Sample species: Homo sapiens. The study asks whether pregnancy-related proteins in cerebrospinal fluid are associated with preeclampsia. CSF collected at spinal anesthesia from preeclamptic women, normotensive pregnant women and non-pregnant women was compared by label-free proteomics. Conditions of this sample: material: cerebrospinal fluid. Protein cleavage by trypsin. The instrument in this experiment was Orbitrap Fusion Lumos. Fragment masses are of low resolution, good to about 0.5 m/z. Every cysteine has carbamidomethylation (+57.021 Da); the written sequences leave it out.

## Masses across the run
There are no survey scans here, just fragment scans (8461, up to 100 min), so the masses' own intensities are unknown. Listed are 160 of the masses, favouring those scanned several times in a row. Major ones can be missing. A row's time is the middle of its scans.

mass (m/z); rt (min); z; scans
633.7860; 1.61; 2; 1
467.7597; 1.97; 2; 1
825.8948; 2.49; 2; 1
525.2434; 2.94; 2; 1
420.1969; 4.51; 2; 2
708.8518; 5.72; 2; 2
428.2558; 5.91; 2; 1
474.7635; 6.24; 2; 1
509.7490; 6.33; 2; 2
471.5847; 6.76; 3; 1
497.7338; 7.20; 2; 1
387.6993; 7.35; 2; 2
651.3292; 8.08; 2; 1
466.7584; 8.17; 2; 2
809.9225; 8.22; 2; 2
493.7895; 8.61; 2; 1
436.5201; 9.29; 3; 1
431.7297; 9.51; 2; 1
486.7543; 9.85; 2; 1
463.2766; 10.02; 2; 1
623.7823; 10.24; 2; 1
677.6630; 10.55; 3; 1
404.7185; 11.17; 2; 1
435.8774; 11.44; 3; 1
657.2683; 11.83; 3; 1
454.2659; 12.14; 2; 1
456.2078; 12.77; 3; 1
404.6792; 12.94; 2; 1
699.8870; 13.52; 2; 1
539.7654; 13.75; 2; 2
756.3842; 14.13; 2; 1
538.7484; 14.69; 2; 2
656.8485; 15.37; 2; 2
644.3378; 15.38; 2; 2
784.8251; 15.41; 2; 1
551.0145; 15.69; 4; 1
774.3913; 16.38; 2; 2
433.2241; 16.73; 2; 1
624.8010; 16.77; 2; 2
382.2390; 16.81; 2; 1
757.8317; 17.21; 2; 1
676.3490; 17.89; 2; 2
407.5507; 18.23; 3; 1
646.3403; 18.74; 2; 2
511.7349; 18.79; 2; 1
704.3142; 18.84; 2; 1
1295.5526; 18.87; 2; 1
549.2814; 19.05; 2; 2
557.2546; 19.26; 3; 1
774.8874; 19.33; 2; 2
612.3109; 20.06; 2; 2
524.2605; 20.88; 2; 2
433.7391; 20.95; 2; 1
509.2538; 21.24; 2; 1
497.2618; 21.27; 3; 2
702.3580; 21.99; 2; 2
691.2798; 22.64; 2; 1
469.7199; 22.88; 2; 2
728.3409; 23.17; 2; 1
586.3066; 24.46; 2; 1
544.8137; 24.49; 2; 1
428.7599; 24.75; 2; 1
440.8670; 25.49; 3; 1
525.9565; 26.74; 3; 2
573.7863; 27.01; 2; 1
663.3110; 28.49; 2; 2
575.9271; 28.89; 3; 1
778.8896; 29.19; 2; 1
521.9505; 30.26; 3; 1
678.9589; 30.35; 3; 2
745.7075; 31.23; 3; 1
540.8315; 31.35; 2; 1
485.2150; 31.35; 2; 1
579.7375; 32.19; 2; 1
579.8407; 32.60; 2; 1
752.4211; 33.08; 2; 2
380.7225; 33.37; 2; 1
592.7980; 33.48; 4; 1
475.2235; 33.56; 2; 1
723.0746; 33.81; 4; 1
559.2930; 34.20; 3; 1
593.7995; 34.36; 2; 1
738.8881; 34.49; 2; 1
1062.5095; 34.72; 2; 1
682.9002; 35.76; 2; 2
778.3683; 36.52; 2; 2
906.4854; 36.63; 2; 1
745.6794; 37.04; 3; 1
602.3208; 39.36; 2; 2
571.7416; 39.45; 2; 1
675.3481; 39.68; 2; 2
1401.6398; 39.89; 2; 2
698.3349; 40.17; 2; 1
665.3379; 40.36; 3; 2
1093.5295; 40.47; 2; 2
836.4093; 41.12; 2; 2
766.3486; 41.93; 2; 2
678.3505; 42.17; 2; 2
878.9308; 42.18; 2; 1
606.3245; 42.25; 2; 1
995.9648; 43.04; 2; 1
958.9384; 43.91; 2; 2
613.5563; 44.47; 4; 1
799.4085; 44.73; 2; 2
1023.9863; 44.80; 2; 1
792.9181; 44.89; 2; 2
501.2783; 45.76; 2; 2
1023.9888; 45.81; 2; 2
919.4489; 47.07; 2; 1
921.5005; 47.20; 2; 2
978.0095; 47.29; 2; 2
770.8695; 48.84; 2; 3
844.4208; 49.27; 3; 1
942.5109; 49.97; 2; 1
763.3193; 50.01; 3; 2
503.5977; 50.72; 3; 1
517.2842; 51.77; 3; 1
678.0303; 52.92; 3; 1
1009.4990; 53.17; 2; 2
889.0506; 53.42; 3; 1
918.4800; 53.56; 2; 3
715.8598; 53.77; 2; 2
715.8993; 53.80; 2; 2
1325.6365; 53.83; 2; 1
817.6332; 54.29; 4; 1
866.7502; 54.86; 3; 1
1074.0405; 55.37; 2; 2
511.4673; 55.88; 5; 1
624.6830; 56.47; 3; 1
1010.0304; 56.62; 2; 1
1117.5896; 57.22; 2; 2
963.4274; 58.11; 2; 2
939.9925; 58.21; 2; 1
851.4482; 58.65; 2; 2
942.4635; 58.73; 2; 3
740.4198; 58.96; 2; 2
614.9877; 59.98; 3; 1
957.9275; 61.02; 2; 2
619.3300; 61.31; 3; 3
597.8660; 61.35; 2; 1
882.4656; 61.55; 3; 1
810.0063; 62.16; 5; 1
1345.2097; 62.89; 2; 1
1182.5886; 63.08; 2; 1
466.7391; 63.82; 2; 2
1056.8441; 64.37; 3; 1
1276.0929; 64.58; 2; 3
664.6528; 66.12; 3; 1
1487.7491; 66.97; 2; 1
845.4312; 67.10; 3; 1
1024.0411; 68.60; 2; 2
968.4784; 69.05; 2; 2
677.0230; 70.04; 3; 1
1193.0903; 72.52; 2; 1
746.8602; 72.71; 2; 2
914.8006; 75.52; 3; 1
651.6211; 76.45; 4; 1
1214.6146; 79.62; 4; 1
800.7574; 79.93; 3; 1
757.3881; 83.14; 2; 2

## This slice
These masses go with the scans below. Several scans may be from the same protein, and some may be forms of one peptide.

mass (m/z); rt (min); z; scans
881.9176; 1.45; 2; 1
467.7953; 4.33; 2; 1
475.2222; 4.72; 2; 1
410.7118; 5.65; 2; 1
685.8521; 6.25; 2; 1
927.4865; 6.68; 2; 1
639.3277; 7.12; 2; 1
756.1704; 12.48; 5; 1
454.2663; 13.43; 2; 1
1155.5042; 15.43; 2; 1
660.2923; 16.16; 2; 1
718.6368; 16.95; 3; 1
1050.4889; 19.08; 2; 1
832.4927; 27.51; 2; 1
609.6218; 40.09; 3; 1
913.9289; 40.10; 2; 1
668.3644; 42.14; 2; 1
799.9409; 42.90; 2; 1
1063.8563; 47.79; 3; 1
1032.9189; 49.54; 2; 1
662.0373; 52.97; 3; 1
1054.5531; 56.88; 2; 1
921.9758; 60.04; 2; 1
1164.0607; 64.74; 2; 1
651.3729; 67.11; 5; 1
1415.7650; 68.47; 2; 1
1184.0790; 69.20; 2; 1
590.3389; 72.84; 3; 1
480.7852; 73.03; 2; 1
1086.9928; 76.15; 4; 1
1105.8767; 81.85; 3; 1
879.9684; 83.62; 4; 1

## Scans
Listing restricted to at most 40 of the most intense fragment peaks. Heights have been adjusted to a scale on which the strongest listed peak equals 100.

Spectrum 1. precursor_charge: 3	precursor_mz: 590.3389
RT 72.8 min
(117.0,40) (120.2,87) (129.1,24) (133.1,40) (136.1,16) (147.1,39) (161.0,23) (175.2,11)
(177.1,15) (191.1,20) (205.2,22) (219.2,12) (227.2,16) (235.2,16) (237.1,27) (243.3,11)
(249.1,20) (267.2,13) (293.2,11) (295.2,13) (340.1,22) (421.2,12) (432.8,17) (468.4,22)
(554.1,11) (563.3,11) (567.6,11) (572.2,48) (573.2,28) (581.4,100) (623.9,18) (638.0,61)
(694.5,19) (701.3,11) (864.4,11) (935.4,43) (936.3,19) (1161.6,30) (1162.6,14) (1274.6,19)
Potential peptides:
1. SFM(ox)GPSLKKLGLLFSK (fairly high)
Identified fragments: Imm-F 120.2, y1-H2O 129.1, y1 147.1, y3^2 191.1, b2 235.2, b4-H2O 421.2, b8^2 432.8, y13^2 694.5, b8 864.4

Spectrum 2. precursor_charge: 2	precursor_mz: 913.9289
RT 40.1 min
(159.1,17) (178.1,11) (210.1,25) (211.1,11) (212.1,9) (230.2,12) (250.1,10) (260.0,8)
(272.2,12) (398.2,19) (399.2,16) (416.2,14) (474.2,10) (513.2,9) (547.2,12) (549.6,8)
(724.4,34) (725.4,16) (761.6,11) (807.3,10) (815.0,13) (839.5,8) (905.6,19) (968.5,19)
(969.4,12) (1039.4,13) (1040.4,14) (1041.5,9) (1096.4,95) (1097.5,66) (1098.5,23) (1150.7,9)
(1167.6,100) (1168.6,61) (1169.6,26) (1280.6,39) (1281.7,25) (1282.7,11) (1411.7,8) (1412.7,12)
Potential peptides:
1. WTQMLAGAEDGGPGPSPR (high)
Identified fragments: a2 260.0, y2 272.2, b3-H2O 398.2, b3 416.2, y5 513.2, b4 547.2, y8 724.4, y8 iso1 725.4, y9 839.5, y10 968.5, y10 iso1 969.4, y11 1039.4, y12 1096.4, y12 iso1 1097.5, y13 1167.6, y13 iso1 1168.6, y14 1280.6, y14 iso1 1281.7, y15 1411.7

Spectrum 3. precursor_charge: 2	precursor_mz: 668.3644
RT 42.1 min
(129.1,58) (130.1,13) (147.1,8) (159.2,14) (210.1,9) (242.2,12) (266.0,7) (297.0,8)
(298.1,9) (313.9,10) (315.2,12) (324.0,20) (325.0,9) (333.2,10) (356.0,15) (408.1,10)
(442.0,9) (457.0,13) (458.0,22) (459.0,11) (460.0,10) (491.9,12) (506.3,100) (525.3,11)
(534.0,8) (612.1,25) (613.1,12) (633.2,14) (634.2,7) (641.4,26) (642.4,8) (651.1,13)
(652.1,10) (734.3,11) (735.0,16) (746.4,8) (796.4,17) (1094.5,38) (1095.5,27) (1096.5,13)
Potential peptides:
1. LKGYQINWWK (high)
Identified fragments: y1-H2O 129.1, y1 147.1, Imm-W 159.2, b2 242.2, y2-H2O 315.2, y2 333.2, y9^2 612.1, y4 633.2, y4 iso1 634.2, y5 746.4, y8 1094.5, y8 iso1 1095.5

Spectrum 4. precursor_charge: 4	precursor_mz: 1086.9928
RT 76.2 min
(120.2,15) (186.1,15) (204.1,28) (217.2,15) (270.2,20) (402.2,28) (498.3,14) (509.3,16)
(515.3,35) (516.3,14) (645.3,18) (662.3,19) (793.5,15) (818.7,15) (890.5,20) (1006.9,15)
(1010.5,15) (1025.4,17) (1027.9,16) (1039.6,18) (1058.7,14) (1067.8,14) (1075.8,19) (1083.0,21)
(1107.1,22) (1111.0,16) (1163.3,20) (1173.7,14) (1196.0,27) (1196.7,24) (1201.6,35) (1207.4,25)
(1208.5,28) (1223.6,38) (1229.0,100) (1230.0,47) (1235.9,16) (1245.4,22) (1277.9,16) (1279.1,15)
Potential peptides:
1. DTANLFPQTSLTLHMWPDTEGTFNVECLTTDHYTGGM(ox)K (fairly high)
Identified fragments: Imm-F 120.2, b2 217.2, b3-H2O 270.2, b4 402.2, b5-NH3 498.3, y5 509.3, b5 515.3, b5 iso1 516.3, b6-NH3 or b12^2 645.3, b6 662.3, y9 1025.4, y21^2 1196.7, b22^2 1229.0, y22^2 1245.4, y33^3 1277.9

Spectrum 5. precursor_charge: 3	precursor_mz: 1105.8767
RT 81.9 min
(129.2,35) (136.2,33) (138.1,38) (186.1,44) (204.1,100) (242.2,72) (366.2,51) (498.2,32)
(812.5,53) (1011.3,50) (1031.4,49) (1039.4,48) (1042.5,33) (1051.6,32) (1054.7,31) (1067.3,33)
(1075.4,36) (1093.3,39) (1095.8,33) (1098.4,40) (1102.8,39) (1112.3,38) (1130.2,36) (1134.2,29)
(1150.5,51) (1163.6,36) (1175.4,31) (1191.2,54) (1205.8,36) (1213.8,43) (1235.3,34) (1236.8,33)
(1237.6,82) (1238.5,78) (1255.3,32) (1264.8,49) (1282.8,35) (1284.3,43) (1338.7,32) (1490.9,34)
Potential peptides:
1. LQLSFSIFCAEPATLLADTPVNDGAWHSVR (very low)
Identified fragments: b2 242.2, y4 498.2, y7 812.5, y20^2 1075.4, y11 1237.6, y11 iso1 1238.5, y12 1338.7

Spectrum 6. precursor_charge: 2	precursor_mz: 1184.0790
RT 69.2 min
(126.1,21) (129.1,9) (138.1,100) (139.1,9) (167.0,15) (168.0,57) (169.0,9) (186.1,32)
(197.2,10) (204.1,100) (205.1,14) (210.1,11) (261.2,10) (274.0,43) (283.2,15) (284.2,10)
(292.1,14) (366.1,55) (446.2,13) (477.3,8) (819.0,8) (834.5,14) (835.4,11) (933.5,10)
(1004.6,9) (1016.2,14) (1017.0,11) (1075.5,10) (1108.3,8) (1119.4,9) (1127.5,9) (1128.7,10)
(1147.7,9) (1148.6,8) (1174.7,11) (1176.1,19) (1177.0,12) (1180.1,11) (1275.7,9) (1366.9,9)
Potential peptides:
1. SFLEVNEEGSEAAAVSGMIAISR (fairly high)
Identified fragments: y4 446.2, b4 477.3, y8 834.5, y9 933.5, y10 1004.6, b10-NH3 or y11 1075.5, y12-H2O 1128.7, y13 1275.7

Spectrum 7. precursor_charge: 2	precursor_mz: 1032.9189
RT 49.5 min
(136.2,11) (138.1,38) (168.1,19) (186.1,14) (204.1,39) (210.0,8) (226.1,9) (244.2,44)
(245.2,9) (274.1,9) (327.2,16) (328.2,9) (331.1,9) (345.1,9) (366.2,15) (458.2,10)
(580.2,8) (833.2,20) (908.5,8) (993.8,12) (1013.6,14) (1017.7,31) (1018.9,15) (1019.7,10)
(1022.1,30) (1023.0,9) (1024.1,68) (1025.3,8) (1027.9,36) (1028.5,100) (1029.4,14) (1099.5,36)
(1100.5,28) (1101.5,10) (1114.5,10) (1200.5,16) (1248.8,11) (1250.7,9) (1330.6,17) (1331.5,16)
Potential peptides:
1. ENTMCVNTPGSFM(ox)CICK (low)
2. ENTM(ox)CVNTPGSFMCICK (very low)
Same sequence; the site is what is uncertain.
Identified fragments (best match): b2-H2O 226.1, b2 244.2, b3-H2O 327.2, b3 345.1, b4-H2O 458.2, y4 580.2, prec-H2O^2 1024.1, y11 1330.6, y11 iso1 1331.5

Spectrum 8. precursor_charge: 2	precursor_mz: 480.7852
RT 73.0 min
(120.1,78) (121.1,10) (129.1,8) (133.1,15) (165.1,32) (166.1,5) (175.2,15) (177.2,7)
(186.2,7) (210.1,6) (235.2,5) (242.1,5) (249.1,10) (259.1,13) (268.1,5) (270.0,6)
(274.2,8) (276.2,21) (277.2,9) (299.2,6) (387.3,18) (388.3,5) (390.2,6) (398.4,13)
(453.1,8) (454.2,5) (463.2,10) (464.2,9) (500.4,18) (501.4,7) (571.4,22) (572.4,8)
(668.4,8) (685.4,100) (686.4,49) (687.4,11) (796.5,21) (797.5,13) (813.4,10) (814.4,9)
Potential peptides: unassigned

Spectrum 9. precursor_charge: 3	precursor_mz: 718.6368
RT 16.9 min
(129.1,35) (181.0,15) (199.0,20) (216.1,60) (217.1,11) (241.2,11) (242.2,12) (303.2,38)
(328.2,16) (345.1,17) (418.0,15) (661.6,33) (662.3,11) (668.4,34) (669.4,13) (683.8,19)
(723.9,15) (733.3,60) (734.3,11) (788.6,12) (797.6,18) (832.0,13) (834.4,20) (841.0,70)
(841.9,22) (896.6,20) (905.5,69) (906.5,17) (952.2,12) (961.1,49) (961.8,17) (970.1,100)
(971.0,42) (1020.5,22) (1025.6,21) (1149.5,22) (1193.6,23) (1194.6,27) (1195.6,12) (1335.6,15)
Potential peptides:
1. SQEESEEGEEDATSEVDKR (high)
Identified fragments: b2-NH3 199.0, b2 216.1, y2 303.2, b3-NH3 328.2, b3 345.1, a6 662.3, y12^2 668.4, y13-H2O^2 723.9, y6 or y13^2 733.3, y14-H2O^2 788.6, y14^2 797.6, y15-H2O^2 832.0, y7 834.4, y15^2 841.0, y16-H2O^2 896.6, y8 or y16^2 905.5, y17-H2O^2 961.1, y17^2 970.1, y9 1020.5, y10 1149.5, y12 1335.6

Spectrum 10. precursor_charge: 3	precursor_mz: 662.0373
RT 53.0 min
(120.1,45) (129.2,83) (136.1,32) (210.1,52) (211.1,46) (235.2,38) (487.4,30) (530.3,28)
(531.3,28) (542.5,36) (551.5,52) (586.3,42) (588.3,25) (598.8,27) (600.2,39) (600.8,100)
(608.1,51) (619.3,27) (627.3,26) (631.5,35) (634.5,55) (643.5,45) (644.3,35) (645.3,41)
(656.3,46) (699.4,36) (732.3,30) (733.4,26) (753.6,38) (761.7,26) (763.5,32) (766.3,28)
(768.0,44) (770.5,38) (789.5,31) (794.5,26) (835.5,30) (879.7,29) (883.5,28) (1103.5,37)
Potential peptides:
1. EPPRELLHELALSVPGAR (fairly high)
Identified fragments: b9^2 551.5, y6 586.3, b10^2 608.1, y17^3 619.3, b11^2 643.5, prec-H2O^3 656.3, y7 699.4, y8 770.5, b7 835.5, y16^2 879.7, y9 883.5

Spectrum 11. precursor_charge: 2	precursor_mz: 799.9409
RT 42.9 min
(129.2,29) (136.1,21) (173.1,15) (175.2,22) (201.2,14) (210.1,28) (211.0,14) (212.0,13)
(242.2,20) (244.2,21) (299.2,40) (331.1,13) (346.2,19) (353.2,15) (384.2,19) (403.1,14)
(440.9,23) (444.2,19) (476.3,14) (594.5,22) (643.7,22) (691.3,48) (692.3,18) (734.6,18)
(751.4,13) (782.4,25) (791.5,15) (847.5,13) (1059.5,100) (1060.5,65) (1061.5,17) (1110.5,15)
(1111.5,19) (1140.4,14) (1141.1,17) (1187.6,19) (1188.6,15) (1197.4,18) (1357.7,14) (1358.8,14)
Potential peptides:
1. LQGLKPNSLYYFR (high)
Identified fragments: Imm-Y 136.1, y1 175.2, b2 242.2, b3 299.2, a4 384.2, b9^2 476.3, y9^2 594.5, b7 751.4, y8 1059.5, y8 iso1 1060.5, y9 1187.6, y9 iso1 1188.6, y11 1357.7, y11 iso1 1358.8

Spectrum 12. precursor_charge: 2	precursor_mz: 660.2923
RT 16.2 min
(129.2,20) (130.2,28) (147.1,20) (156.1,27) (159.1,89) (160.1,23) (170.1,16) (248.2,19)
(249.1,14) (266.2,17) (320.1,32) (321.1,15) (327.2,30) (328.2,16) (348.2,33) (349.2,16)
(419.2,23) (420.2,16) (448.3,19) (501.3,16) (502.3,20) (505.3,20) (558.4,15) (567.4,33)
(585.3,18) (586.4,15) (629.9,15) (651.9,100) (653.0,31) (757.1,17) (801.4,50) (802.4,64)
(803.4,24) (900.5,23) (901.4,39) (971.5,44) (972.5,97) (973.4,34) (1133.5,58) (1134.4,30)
Potential peptides:
1. QCMM(ox)FSATLSK (fairly high)
Identified fragments: y1-H2O 129.2, y1-NH3 130.2, y1 147.1, b3 420.2, y4 448.3, y5-H2O 501.3, y5-NH3 502.3, b6 801.4, y8 900.5

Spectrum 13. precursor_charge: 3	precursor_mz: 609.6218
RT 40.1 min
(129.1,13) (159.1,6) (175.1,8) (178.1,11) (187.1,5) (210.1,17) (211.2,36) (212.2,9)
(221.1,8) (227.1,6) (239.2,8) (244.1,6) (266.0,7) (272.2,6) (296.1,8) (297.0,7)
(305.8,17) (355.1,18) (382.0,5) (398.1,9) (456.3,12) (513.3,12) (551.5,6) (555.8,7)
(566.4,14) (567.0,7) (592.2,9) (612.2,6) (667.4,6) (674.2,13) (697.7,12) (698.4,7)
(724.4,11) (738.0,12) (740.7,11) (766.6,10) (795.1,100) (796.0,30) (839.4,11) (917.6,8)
The same neutral mass as scan 2, at another charge and at about the same time. Shared peaks include scan 2's y2, y5, y8 and y9.
Potential peptides:
1. WTQMLAGAEDGGPGPSPR (fairly high)
Identified fragments: y1 175.1, y2 272.2, y6^2 305.8, y4 456.3, y5 513.3, y7 667.4, y8 724.4, y9 839.4

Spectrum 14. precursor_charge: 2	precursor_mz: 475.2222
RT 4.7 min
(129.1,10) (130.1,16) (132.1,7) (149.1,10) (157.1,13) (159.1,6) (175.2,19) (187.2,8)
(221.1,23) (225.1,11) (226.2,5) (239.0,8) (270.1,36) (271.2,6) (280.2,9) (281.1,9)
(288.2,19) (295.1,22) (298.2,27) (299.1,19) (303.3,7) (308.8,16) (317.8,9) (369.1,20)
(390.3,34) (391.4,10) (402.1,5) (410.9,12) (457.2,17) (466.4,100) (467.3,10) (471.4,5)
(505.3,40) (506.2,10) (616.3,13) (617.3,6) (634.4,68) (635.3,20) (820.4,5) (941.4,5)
Potential peptides:
1. EWEDSKR (high)
Identified fragments: y1-H2O 157.1, Imm-W 159.1, y1 175.2, a2 288.2, b2-H2O 298.2, y2 303.3, y5^2 317.8, y3 390.3, y3 iso1 391.4, y6^2 410.9, prec-H2O^2 466.4, y4 505.3, y4 iso1 506.2, y5-H2O 616.3, y5 634.4, y5 iso1 635.3, y6 820.4

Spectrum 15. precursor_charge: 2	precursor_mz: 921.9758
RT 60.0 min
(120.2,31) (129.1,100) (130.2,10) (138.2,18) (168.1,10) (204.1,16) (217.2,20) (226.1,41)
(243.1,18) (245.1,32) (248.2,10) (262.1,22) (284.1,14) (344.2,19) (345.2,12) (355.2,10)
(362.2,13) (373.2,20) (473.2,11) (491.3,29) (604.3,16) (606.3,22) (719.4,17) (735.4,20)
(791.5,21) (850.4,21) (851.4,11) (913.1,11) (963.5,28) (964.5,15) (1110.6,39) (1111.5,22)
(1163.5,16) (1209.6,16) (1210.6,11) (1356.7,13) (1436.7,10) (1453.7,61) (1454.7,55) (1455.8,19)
Potential peptides:
1. KLFAGINSVCFDEKSK (fairly high)
Identified fragments: Imm-F 120.2, y1-H2O 129.1, y2-NH3 217.2, y3-H2O 344.2, y3 362.2, y4-H2O 473.2, y4 491.3, y5 606.3, y6-H2O 735.4, prec-H2O^2 913.1, a11 1209.6, y13-H2O 1436.7, a13 1453.7, y13 1454.7, y13 iso1 1455.8

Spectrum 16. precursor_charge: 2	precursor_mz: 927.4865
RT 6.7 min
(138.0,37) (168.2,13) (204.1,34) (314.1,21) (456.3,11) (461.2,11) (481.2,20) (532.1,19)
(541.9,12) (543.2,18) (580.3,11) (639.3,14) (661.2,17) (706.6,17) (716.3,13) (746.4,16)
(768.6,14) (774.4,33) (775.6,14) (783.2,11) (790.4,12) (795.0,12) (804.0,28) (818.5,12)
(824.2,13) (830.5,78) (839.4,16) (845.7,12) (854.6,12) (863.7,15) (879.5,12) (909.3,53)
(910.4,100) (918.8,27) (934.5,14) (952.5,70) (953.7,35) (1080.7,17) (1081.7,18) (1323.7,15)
Potential peptides:
1. GHHEAEIKPLAQSHATK (medium)
2. GHHEAELKPLAQSHATK (very low)
The sequence fits with Ile and with Leu.
Identified fragments (best match): b3-H2O 314.1, y4 456.3, b4 461.2, b5 532.1, y5 543.2, b6 661.2, a7 746.4, b14^2 768.6, b7 774.4, b7 iso1 775.6, b15^2 804.0, y15^2 830.5, b16^2 854.6, y9-H2O 934.5, y9 952.5, y9 iso1 953.7, y10 1080.7

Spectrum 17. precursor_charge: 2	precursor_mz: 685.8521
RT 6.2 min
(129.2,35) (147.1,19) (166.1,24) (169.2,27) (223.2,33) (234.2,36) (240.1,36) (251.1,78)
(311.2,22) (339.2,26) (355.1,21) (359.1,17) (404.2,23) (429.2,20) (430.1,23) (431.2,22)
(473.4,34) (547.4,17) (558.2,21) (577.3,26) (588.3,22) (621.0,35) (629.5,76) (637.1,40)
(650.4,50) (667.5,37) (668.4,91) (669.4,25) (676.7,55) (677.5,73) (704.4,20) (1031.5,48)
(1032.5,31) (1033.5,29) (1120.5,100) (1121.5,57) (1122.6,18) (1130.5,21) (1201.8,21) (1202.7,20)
Potential peptides:
1. LHSDVDKGDGSIK (high)
Identified fragments: y1 147.1, a2 223.2, b2 251.1, y4 404.2, y6-H2O 558.2, y12^2 629.5, prec-H2O^2 676.7, y7 704.4, y10 1033.5, y11 1120.5, y11 iso1 1121.5

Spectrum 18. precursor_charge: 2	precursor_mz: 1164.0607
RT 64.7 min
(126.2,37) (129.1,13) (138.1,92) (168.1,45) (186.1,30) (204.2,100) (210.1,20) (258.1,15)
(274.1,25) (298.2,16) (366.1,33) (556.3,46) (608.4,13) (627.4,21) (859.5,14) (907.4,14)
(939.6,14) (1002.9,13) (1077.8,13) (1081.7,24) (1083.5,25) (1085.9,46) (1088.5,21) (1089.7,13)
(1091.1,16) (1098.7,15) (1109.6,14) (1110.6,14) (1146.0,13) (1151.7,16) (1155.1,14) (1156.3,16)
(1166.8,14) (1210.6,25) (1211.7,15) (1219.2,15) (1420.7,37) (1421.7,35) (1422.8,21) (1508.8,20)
Potential peptides:
1. WALDNGYSPITSYTMAPVANR (fairly high)
Identified fragments: b2 258.1, y5 556.3, y6 627.4, y8 859.5, b8 907.4, y10 1109.6, prec-H2O^2 1155.1, y11 1210.6, y11 iso1 1211.7, y13 1420.7, y13 iso1 1421.7

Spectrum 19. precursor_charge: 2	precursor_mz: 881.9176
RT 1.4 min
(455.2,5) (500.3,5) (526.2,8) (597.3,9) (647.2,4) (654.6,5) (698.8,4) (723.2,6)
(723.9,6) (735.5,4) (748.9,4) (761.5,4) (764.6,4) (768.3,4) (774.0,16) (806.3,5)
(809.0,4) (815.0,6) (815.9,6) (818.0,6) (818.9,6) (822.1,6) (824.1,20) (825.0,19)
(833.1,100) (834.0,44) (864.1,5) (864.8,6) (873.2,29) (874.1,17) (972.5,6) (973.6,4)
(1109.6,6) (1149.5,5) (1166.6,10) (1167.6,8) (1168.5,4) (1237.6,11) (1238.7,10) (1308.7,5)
Potential peptides:
1. SETHAAGHSQEKTHSR (high)
Identified fragments: b4 455.2, y4 500.3, b5 526.2, b6 597.3, y14^2 774.0, prec-H2O^2 873.2, y8 972.5, y8 iso1 973.6, y9 1109.6, y10-NH3 1149.5, y10 1166.6, y10 iso1 1167.6, y11 1237.6, y11 iso1 1238.7, y12 1308.7

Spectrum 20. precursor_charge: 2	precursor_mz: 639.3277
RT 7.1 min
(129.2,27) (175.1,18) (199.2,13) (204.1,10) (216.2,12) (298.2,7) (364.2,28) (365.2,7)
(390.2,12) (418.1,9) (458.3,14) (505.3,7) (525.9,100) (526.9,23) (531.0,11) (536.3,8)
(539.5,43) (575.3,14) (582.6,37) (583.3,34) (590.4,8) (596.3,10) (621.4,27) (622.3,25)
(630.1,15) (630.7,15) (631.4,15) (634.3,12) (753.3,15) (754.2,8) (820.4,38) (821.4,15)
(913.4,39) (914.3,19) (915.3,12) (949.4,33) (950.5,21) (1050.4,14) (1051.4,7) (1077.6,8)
Relative to scan 14, the neutral mass is about 328.21 Da heavier. Recurring here: that scan's y1, y3, y4, y5 and y6.
Potential peptides:
1. LSKEWEDSKR (high)
Identified fragments: y1 175.1, y3 390.2, b4 458.3, y4 505.3, y8^2 539.5, y9^2 582.6, y5 634.3, y6 820.4, y6 iso1 821.4, y7 949.4, y7 iso1 950.5, y8 1077.6

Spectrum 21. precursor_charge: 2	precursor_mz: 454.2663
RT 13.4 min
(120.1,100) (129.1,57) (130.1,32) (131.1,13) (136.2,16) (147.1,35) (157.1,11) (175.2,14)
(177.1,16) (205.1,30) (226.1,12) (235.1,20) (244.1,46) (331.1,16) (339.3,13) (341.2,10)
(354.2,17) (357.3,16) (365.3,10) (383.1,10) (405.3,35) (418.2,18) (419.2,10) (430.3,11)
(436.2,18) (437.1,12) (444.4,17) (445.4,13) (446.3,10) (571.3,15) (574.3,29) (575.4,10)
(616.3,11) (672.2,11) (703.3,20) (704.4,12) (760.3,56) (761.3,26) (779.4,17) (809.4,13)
Potential peptides:
1. KYNELLK (low)
Identified fragments: y1-H2O 129.1, Imm-Y 136.2, y1 147.1, y5 616.3, y6 779.4

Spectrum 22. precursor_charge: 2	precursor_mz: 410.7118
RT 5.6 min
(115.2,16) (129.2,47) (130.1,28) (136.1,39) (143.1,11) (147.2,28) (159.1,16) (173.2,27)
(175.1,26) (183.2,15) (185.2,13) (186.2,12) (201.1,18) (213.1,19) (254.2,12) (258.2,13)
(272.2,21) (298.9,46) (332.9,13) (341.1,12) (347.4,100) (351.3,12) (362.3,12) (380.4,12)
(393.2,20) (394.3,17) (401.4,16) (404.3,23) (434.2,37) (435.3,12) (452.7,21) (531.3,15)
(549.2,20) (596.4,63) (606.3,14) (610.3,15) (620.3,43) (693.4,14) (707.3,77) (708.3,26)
Potential peptides:
1. LSADTASR (high)
Identified fragments: a2 173.2, y1 175.1, b2-H2O 183.2, b2 201.1, b3-H2O 254.2, b3 272.2, y4 434.2, y4 iso1 435.3, y5-H2O or a6 531.3, y5 549.2, y6 620.3, y7 707.3, y7 iso1 708.3

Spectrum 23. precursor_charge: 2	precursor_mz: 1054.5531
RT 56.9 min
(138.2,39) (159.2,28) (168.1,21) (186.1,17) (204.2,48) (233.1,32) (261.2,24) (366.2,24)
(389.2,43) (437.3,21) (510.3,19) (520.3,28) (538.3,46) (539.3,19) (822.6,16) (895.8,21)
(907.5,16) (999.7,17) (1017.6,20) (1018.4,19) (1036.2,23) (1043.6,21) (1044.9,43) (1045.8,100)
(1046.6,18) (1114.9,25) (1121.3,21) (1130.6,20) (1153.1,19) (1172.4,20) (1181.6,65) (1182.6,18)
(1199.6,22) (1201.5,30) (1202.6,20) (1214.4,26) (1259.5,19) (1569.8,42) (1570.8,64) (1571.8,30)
Potential peptides:
1. SYSVTLTGPGPWGFRLQGGK (fairly high)
Identified fragments: Imm-W 159.2, y2-H2O 186.1, y2 204.2, b2-H2O 233.1, y3 261.2, y4 389.2, b4 437.3, a5 510.3, b5-H2O 520.3, b5 538.3, b5 iso1 539.3, prec-H2O^2 1045.8, y15 1570.8, y15 iso1 1571.8

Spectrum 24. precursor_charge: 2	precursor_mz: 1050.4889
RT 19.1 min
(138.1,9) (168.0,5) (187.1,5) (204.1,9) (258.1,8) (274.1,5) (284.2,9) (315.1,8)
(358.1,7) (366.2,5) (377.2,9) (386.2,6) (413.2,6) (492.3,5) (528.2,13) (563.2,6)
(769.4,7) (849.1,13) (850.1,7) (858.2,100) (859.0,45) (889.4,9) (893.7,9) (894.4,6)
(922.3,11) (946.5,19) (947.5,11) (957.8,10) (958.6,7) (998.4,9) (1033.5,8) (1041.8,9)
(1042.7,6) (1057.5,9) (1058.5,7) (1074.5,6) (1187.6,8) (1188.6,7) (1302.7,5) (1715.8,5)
Potential peptides:
1. GEAGAPGEEDIQGPTKADTEK (high)
Identified fragments: b2 187.1, b4 315.1, a5 358.1, y3 377.2, b5 386.2, y4 492.3, y5 563.2, b16^2 769.4, y16-H2O^2 849.1, y16^2 858.2, y8 889.4, y17^2 893.7, y18^2 922.3, y9 946.5, y9 iso1 947.5, y19^2 957.8, a11 998.4, prec-H2O^2 1041.8, y10-NH3 1057.5, y10-NH3 iso1 1058.5, y10 1074.5, y11 1187.6, y11 iso1 1188.6, y12 1302.7

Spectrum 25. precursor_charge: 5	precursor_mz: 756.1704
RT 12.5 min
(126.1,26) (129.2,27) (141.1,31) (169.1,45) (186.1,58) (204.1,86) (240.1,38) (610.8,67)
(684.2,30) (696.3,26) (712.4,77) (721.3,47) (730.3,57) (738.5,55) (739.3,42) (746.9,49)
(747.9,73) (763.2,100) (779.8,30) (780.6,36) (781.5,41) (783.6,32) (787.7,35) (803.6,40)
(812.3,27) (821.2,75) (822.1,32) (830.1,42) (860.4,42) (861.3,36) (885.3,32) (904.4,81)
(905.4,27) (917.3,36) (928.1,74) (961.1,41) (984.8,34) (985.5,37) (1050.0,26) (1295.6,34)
Potential peptides:
1. FYFYAQTSAGSGSQITEEAVTTVDEAGILPPDVGAGK (low)
Identified fragments: y1-H2O or y3-H2O^2 129.2, y2-H2O 186.1, y2 204.1, b13^2 684.2, b18^2 984.8

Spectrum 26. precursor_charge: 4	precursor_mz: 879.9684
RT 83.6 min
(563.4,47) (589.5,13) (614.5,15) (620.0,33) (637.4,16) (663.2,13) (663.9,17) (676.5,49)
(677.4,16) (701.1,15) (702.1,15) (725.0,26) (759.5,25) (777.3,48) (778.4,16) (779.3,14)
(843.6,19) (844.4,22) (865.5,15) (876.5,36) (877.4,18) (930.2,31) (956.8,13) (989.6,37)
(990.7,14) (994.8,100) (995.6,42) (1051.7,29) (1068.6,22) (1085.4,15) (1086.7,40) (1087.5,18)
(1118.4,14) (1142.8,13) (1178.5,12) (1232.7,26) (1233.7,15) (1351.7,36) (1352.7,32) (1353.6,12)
Potential peptides:
1. IGSVLTYIFMIDVSLPNTTPTISPHVPEFTAR (low)
Identified fragments: b11^2 620.0, y18^2 989.6, b9 994.8, b9 iso1 995.6, b23^2 1232.7

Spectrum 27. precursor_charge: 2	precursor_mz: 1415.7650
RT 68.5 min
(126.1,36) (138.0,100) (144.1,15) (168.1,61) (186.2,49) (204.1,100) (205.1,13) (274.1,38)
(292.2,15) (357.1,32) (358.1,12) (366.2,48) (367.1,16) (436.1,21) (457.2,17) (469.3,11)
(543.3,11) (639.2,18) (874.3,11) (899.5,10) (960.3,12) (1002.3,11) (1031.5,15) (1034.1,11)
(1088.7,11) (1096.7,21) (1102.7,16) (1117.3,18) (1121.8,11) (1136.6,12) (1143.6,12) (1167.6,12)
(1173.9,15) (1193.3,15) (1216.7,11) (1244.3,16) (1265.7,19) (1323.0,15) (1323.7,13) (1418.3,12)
Potential peptides:
1. SVLGQLGITKVFSNGADLSGVTEEAPLK (fairly high)
Identified fragments: y3 or b4 357.1, a5 457.2, y21^2 1088.7, b11 1096.7, y22^2 1117.3, y11 1143.6, y23^2 1173.9, y26^2 1323.0

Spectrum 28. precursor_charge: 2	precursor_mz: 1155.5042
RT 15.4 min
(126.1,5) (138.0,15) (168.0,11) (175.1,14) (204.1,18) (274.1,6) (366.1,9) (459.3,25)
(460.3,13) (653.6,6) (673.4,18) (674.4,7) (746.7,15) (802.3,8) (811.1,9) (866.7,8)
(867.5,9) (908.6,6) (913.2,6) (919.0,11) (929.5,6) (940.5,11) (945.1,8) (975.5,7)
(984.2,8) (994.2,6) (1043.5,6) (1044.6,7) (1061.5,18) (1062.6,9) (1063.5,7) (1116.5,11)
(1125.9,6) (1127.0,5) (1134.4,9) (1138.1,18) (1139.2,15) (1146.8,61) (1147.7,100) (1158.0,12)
Potential peptides:
1. SQEESEEGEEDATSEVDKRR (high)
Identified fragments: y1 175.1, y3 459.3, y5 673.4, y5 iso1 674.4, b7-NH3 or y6 802.3, y14^2 811.1, y16^2 919.0, y9-H2O 1043.5, y9-NH3 1044.6, y9 1061.5, y9 iso1 1062.6, b10-H2O 1116.5, b10 1134.4, prec-H2O^2 1146.8

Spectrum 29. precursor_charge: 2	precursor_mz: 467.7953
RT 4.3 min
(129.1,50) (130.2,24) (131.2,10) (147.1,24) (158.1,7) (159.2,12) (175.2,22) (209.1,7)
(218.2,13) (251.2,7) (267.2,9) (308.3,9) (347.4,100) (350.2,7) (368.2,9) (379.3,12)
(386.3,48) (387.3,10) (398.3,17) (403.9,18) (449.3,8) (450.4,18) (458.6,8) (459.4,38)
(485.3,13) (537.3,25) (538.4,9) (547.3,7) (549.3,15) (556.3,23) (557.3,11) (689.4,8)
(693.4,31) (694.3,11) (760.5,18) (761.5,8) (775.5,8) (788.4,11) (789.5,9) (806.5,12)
Potential peptides:
1. KLHAVPAAK (high)
Identified fragments: y1-H2O 129.1, y1 147.1, y2 218.2, y7^2 347.4, b7-H2O^2 350.2, y4-H2O 368.2, b3 379.3, y4 386.3, y4 iso1 387.3, y8^2 403.9, y5 485.3, b5 549.3, y6 556.3, y6 iso1 557.3, a7 689.4, y7 693.4, y7 iso1 694.3, a8 760.5, b8 788.4, y8 806.5

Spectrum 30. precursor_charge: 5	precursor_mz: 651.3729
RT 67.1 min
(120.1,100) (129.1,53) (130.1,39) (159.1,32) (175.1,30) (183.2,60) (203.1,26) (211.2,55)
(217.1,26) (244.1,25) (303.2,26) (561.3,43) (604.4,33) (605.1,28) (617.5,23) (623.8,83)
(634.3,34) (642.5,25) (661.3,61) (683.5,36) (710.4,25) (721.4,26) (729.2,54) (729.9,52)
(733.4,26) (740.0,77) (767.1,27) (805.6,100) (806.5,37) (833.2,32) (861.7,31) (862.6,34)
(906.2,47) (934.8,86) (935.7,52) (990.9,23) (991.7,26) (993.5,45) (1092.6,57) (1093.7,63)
Potential peptides:
1. TTIEKPVWLGFLGPIIKAETGDKVYVHLK (fairly high)
Identified fragments: Imm-F 120.1, y1-H2O 129.1, Imm-W 159.1, a2 175.1, b2 203.1, y16^3 604.4, y17-H2O^3 617.5, y5-NH3 or a6 642.5, y18^3 661.3, y19^3 710.4, y20^3 729.2, y21^3 767.1, y16^2 906.2, y17^2 934.8, y18^2 990.9

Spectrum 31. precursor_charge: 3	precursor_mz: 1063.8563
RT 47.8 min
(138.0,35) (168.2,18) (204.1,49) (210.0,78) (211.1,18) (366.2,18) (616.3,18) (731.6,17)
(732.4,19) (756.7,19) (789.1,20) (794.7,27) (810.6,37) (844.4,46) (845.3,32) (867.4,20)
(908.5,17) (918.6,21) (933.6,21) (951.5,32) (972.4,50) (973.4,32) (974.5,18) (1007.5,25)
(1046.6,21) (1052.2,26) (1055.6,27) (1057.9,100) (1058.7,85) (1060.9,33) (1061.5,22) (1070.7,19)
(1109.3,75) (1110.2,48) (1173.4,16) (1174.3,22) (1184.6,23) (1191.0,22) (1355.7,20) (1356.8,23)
Potential peptides:
1. RPSCDIDKPPPNIELTGNGYNELTGQFR as its M+1 isotope (fairly high)
Identified fragments: b5 616.3, b14^2 810.6, b7 844.4, b7 iso1 845.3, b15^2 867.4, b16-H2O^2 908.5, b8 972.4, b8 iso1 973.4, prec-H2O^3 1057.9, y19^2 1060.9, y20^2 1109.3, y21^2 1173.4, y10 1184.6, y12 1355.7

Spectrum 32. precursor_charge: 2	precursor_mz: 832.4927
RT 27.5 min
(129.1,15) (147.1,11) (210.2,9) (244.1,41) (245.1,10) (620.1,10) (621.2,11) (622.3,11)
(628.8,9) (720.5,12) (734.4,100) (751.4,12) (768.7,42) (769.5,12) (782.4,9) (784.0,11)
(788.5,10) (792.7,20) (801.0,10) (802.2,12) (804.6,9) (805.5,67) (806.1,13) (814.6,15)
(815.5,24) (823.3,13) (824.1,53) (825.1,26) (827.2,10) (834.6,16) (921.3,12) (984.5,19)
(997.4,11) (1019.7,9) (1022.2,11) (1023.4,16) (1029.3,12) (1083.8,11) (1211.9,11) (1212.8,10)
Potential peptides:
1. KPNLQVFLGKHNLR (fairly high)
Identified fragments: y13^2 768.7, prec-H2O^2 823.3, y8 984.5, b9 997.4, y9 1083.8, y10 1211.9, y10 iso1 1212.8

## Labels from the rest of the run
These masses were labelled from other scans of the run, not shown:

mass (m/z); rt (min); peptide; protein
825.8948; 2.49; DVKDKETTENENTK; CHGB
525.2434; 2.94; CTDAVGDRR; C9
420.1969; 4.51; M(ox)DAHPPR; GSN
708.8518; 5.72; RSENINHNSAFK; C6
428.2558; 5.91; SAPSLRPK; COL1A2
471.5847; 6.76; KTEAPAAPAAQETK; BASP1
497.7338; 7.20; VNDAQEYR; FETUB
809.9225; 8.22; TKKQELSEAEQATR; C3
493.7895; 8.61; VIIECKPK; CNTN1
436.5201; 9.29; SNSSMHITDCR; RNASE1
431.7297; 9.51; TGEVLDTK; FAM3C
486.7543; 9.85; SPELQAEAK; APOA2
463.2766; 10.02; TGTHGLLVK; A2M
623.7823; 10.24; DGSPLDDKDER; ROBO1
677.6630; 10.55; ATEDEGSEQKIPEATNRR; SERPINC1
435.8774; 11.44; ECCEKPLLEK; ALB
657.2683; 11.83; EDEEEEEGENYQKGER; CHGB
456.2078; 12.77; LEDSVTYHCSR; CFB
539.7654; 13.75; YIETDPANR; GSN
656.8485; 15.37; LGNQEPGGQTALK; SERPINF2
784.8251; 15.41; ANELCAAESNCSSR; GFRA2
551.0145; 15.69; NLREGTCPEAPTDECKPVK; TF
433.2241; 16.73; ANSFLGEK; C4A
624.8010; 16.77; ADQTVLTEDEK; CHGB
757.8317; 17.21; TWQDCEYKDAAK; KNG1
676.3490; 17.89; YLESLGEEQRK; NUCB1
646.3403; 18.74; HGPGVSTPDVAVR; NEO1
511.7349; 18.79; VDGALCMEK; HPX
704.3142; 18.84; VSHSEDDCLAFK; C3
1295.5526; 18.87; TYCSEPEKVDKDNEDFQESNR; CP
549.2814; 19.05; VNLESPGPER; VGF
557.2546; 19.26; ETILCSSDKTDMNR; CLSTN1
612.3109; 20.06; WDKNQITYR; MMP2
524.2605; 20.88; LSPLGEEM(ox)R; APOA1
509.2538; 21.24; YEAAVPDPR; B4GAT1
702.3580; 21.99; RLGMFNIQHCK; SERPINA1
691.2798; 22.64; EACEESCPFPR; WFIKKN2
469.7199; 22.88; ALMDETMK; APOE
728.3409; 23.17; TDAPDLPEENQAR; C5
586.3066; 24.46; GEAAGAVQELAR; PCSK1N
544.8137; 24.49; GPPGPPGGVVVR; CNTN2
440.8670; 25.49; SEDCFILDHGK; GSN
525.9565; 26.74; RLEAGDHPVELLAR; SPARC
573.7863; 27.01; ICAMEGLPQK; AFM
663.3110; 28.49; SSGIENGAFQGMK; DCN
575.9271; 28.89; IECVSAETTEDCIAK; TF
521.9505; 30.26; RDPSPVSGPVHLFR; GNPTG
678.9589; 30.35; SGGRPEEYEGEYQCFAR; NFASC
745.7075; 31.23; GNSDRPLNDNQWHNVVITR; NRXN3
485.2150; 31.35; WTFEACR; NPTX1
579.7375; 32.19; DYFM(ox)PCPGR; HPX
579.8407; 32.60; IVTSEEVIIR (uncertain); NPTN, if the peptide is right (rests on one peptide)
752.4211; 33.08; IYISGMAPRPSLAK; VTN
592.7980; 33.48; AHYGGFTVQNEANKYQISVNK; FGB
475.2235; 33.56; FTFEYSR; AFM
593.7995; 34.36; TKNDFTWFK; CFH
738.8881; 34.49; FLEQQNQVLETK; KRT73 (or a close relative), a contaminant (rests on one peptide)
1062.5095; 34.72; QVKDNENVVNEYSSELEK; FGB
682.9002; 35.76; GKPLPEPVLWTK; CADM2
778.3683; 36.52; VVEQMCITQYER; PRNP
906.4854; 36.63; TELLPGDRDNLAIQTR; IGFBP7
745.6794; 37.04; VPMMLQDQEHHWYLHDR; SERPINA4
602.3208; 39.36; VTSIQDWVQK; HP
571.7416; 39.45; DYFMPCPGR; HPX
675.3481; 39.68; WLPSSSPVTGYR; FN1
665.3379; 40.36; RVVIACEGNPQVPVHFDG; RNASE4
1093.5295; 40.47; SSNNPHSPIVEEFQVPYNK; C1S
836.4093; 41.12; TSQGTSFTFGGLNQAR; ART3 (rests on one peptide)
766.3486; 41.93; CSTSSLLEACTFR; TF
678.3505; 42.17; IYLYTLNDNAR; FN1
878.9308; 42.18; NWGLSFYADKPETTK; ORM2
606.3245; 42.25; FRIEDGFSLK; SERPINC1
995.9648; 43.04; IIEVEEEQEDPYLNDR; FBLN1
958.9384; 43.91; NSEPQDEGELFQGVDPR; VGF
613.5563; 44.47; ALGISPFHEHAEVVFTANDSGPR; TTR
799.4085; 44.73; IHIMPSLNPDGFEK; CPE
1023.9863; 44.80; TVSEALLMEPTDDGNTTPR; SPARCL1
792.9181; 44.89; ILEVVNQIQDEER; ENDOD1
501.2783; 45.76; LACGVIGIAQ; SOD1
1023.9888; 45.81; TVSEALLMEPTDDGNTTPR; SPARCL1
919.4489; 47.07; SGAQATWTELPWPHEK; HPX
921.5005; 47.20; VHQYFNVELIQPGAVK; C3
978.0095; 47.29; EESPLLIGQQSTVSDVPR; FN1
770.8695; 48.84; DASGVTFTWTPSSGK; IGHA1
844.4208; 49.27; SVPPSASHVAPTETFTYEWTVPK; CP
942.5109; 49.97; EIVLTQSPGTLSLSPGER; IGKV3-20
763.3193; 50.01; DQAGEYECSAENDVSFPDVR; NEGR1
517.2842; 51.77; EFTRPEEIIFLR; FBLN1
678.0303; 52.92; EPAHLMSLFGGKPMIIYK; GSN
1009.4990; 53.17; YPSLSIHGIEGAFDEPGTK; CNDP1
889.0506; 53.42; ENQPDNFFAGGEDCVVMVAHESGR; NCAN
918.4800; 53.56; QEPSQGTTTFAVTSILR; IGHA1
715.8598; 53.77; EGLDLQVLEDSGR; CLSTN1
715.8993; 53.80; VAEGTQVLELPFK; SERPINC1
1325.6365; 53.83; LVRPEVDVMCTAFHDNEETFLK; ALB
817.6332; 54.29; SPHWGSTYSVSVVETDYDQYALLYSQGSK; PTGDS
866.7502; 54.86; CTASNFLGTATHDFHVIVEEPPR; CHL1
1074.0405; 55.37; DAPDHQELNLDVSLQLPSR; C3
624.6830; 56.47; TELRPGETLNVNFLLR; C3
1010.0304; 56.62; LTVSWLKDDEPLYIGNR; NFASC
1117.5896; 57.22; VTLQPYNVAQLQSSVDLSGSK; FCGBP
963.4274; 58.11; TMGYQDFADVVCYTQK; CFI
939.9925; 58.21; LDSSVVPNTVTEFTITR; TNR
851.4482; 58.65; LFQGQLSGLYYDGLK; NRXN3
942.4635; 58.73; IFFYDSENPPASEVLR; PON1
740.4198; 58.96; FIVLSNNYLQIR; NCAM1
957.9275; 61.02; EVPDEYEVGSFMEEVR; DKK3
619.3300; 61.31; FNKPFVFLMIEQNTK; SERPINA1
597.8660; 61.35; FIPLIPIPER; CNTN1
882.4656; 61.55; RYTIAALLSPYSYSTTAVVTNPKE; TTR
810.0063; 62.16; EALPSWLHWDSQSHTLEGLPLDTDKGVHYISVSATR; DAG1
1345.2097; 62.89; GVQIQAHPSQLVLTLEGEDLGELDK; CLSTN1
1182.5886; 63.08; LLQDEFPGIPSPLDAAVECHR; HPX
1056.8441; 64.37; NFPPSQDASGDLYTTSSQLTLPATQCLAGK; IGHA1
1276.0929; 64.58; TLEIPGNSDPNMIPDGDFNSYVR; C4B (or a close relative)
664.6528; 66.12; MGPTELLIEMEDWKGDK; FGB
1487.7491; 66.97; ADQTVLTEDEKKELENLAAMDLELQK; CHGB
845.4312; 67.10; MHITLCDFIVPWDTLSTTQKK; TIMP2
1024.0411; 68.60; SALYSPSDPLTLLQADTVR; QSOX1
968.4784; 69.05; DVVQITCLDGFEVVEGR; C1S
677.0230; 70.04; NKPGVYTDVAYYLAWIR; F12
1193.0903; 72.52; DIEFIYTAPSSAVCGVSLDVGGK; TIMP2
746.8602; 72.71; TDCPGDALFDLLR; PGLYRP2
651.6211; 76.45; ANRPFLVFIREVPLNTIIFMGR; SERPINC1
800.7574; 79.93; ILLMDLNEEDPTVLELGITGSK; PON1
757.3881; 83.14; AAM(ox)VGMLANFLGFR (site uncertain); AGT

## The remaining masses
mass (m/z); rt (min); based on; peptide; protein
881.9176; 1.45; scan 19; SETHAAGHSQEKTHSR; CHGB
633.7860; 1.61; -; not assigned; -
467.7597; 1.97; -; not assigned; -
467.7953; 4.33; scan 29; KLHAVPAAK; FGFR1
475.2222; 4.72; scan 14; EWEDSKR; CHGA
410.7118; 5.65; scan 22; LSADTASR; MEGF8
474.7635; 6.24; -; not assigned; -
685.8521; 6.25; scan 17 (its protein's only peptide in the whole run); LHSDVDKGDGSIK; CDH7 (rests on one peptide)
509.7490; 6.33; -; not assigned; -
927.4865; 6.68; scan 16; GHHEAEIKPLAQSHATK (I or L uncertain); MB
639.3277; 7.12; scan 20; LSKEWEDSKR; CHGA
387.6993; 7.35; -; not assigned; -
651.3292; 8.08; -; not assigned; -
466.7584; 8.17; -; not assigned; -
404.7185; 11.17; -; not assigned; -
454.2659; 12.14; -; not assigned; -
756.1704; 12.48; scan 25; FYFYAQTSAGSGSQITEEAVTTVDEAGILPPDVGAGK (uncertain); NRCAM, if the peptide is right
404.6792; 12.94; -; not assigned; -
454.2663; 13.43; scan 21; KYNELLK (uncertain); CLU, if the peptide is right
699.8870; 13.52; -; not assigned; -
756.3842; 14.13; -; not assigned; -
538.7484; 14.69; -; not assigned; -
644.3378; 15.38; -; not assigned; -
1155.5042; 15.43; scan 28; SQEESEEGEEDATSEVDKRR; CHGB
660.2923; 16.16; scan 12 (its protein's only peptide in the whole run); QCMM(ox)FSATLSK; DDX39A (rests on one peptide)
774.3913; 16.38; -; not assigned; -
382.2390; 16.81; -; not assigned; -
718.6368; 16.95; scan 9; SQEESEEGEEDATSEVDKR; CHGB
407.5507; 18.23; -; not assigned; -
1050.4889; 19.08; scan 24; GEAGAPGEEDIQGPTKADTEK; CHGB
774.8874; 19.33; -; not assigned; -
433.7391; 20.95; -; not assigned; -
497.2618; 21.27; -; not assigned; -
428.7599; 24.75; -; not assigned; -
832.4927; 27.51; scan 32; KPNLQVFLGKHNLR; KLK6
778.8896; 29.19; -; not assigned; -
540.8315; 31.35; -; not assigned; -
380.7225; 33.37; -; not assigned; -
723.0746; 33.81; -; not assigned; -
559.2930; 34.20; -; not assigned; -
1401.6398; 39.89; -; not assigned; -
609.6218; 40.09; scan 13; WTQMLAGAEDGGPGPSPR; MEGF8
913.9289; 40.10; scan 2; WTQMLAGAEDGGPGPSPR; MEGF8
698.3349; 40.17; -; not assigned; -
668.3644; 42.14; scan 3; LKGYQINWWK; CHL1
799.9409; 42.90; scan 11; LQGLKPNSLYYFR; PTPRD
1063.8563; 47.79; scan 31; RPSCDIDKPPPNIELTGNGYNELTGQFR as its M+1 isotope; C7
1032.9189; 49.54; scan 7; ENTMCVNTPGSFM(ox)CICK (site uncertain); NELL2
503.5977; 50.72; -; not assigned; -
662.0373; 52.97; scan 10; EPPRELLHELALSVPGAR; VSTM2B
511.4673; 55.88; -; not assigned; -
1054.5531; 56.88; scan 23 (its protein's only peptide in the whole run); SYSVTLTGPGPWGFRLQGGK; LDB3 (rests on one peptide)
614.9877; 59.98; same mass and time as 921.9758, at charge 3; KLFAGINSVCFDEKSK; -
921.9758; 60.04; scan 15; KLFAGINSVCFDEKSK; -
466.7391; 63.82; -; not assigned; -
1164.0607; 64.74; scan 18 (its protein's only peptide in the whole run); WALDNGYSPITSYTMAPVANR; TGFBR3 (rests on one peptide)
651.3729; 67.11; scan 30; TTIEKPVWLGFLGPIIKAETGDKVYVHLK; CP
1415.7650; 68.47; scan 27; SVLGQLGITKVFSNGADLSGVTEEAPLK; SERPINA1
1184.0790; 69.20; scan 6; SFLEVNEEGSEAAAVSGMIAISR; SERPINI1
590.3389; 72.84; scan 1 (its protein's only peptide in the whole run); SFM(ox)GPSLKKLGLLFSK; TRPC5 (rests on one peptide)
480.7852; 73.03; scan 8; not assigned; -
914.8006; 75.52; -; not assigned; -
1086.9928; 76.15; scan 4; DTANLFPQTSLTLHMWPDTEGTFNVECLTTDHYTGGM(ox)K; CP
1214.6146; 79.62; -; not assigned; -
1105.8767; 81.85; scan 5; LQLSFSIFCAEPATLLADTPVNDGAWHSVR (only a guess); NRXN1, if the peptide is right
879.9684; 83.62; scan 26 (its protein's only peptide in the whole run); IGSVLTYIFMIDVSLPNTTPTISPHVPEFTAR (uncertain); PSME4, if the peptide is right (rests on one peptide)

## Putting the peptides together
- Scans 2, 13 and 22: 2 peptides of Multiple epidermal growth factor-like domains protein 8 (MEGF8, Q7Z7M0). These scans cover residues 1499-1506 and 1549-1566 of its 2845 residues.
- Scans 4 and 30: 2 peptides of Ceruloplasmin (CP, P00450). These scans cover residues 82-110 and 673-710 of its 1065 residues.
- Scans 9, 19, 24 and 28: 4 peptides of Secretogranin-1 (CHGB, P05060). These scans cover residues 102-122, 217-232 and 259-278 of its 677 residues.
- Scans 14 and 20: 2 peptides of Chromogranin-A (CHGA, P10645). These scans cover residues 332-341 of its 457 residues.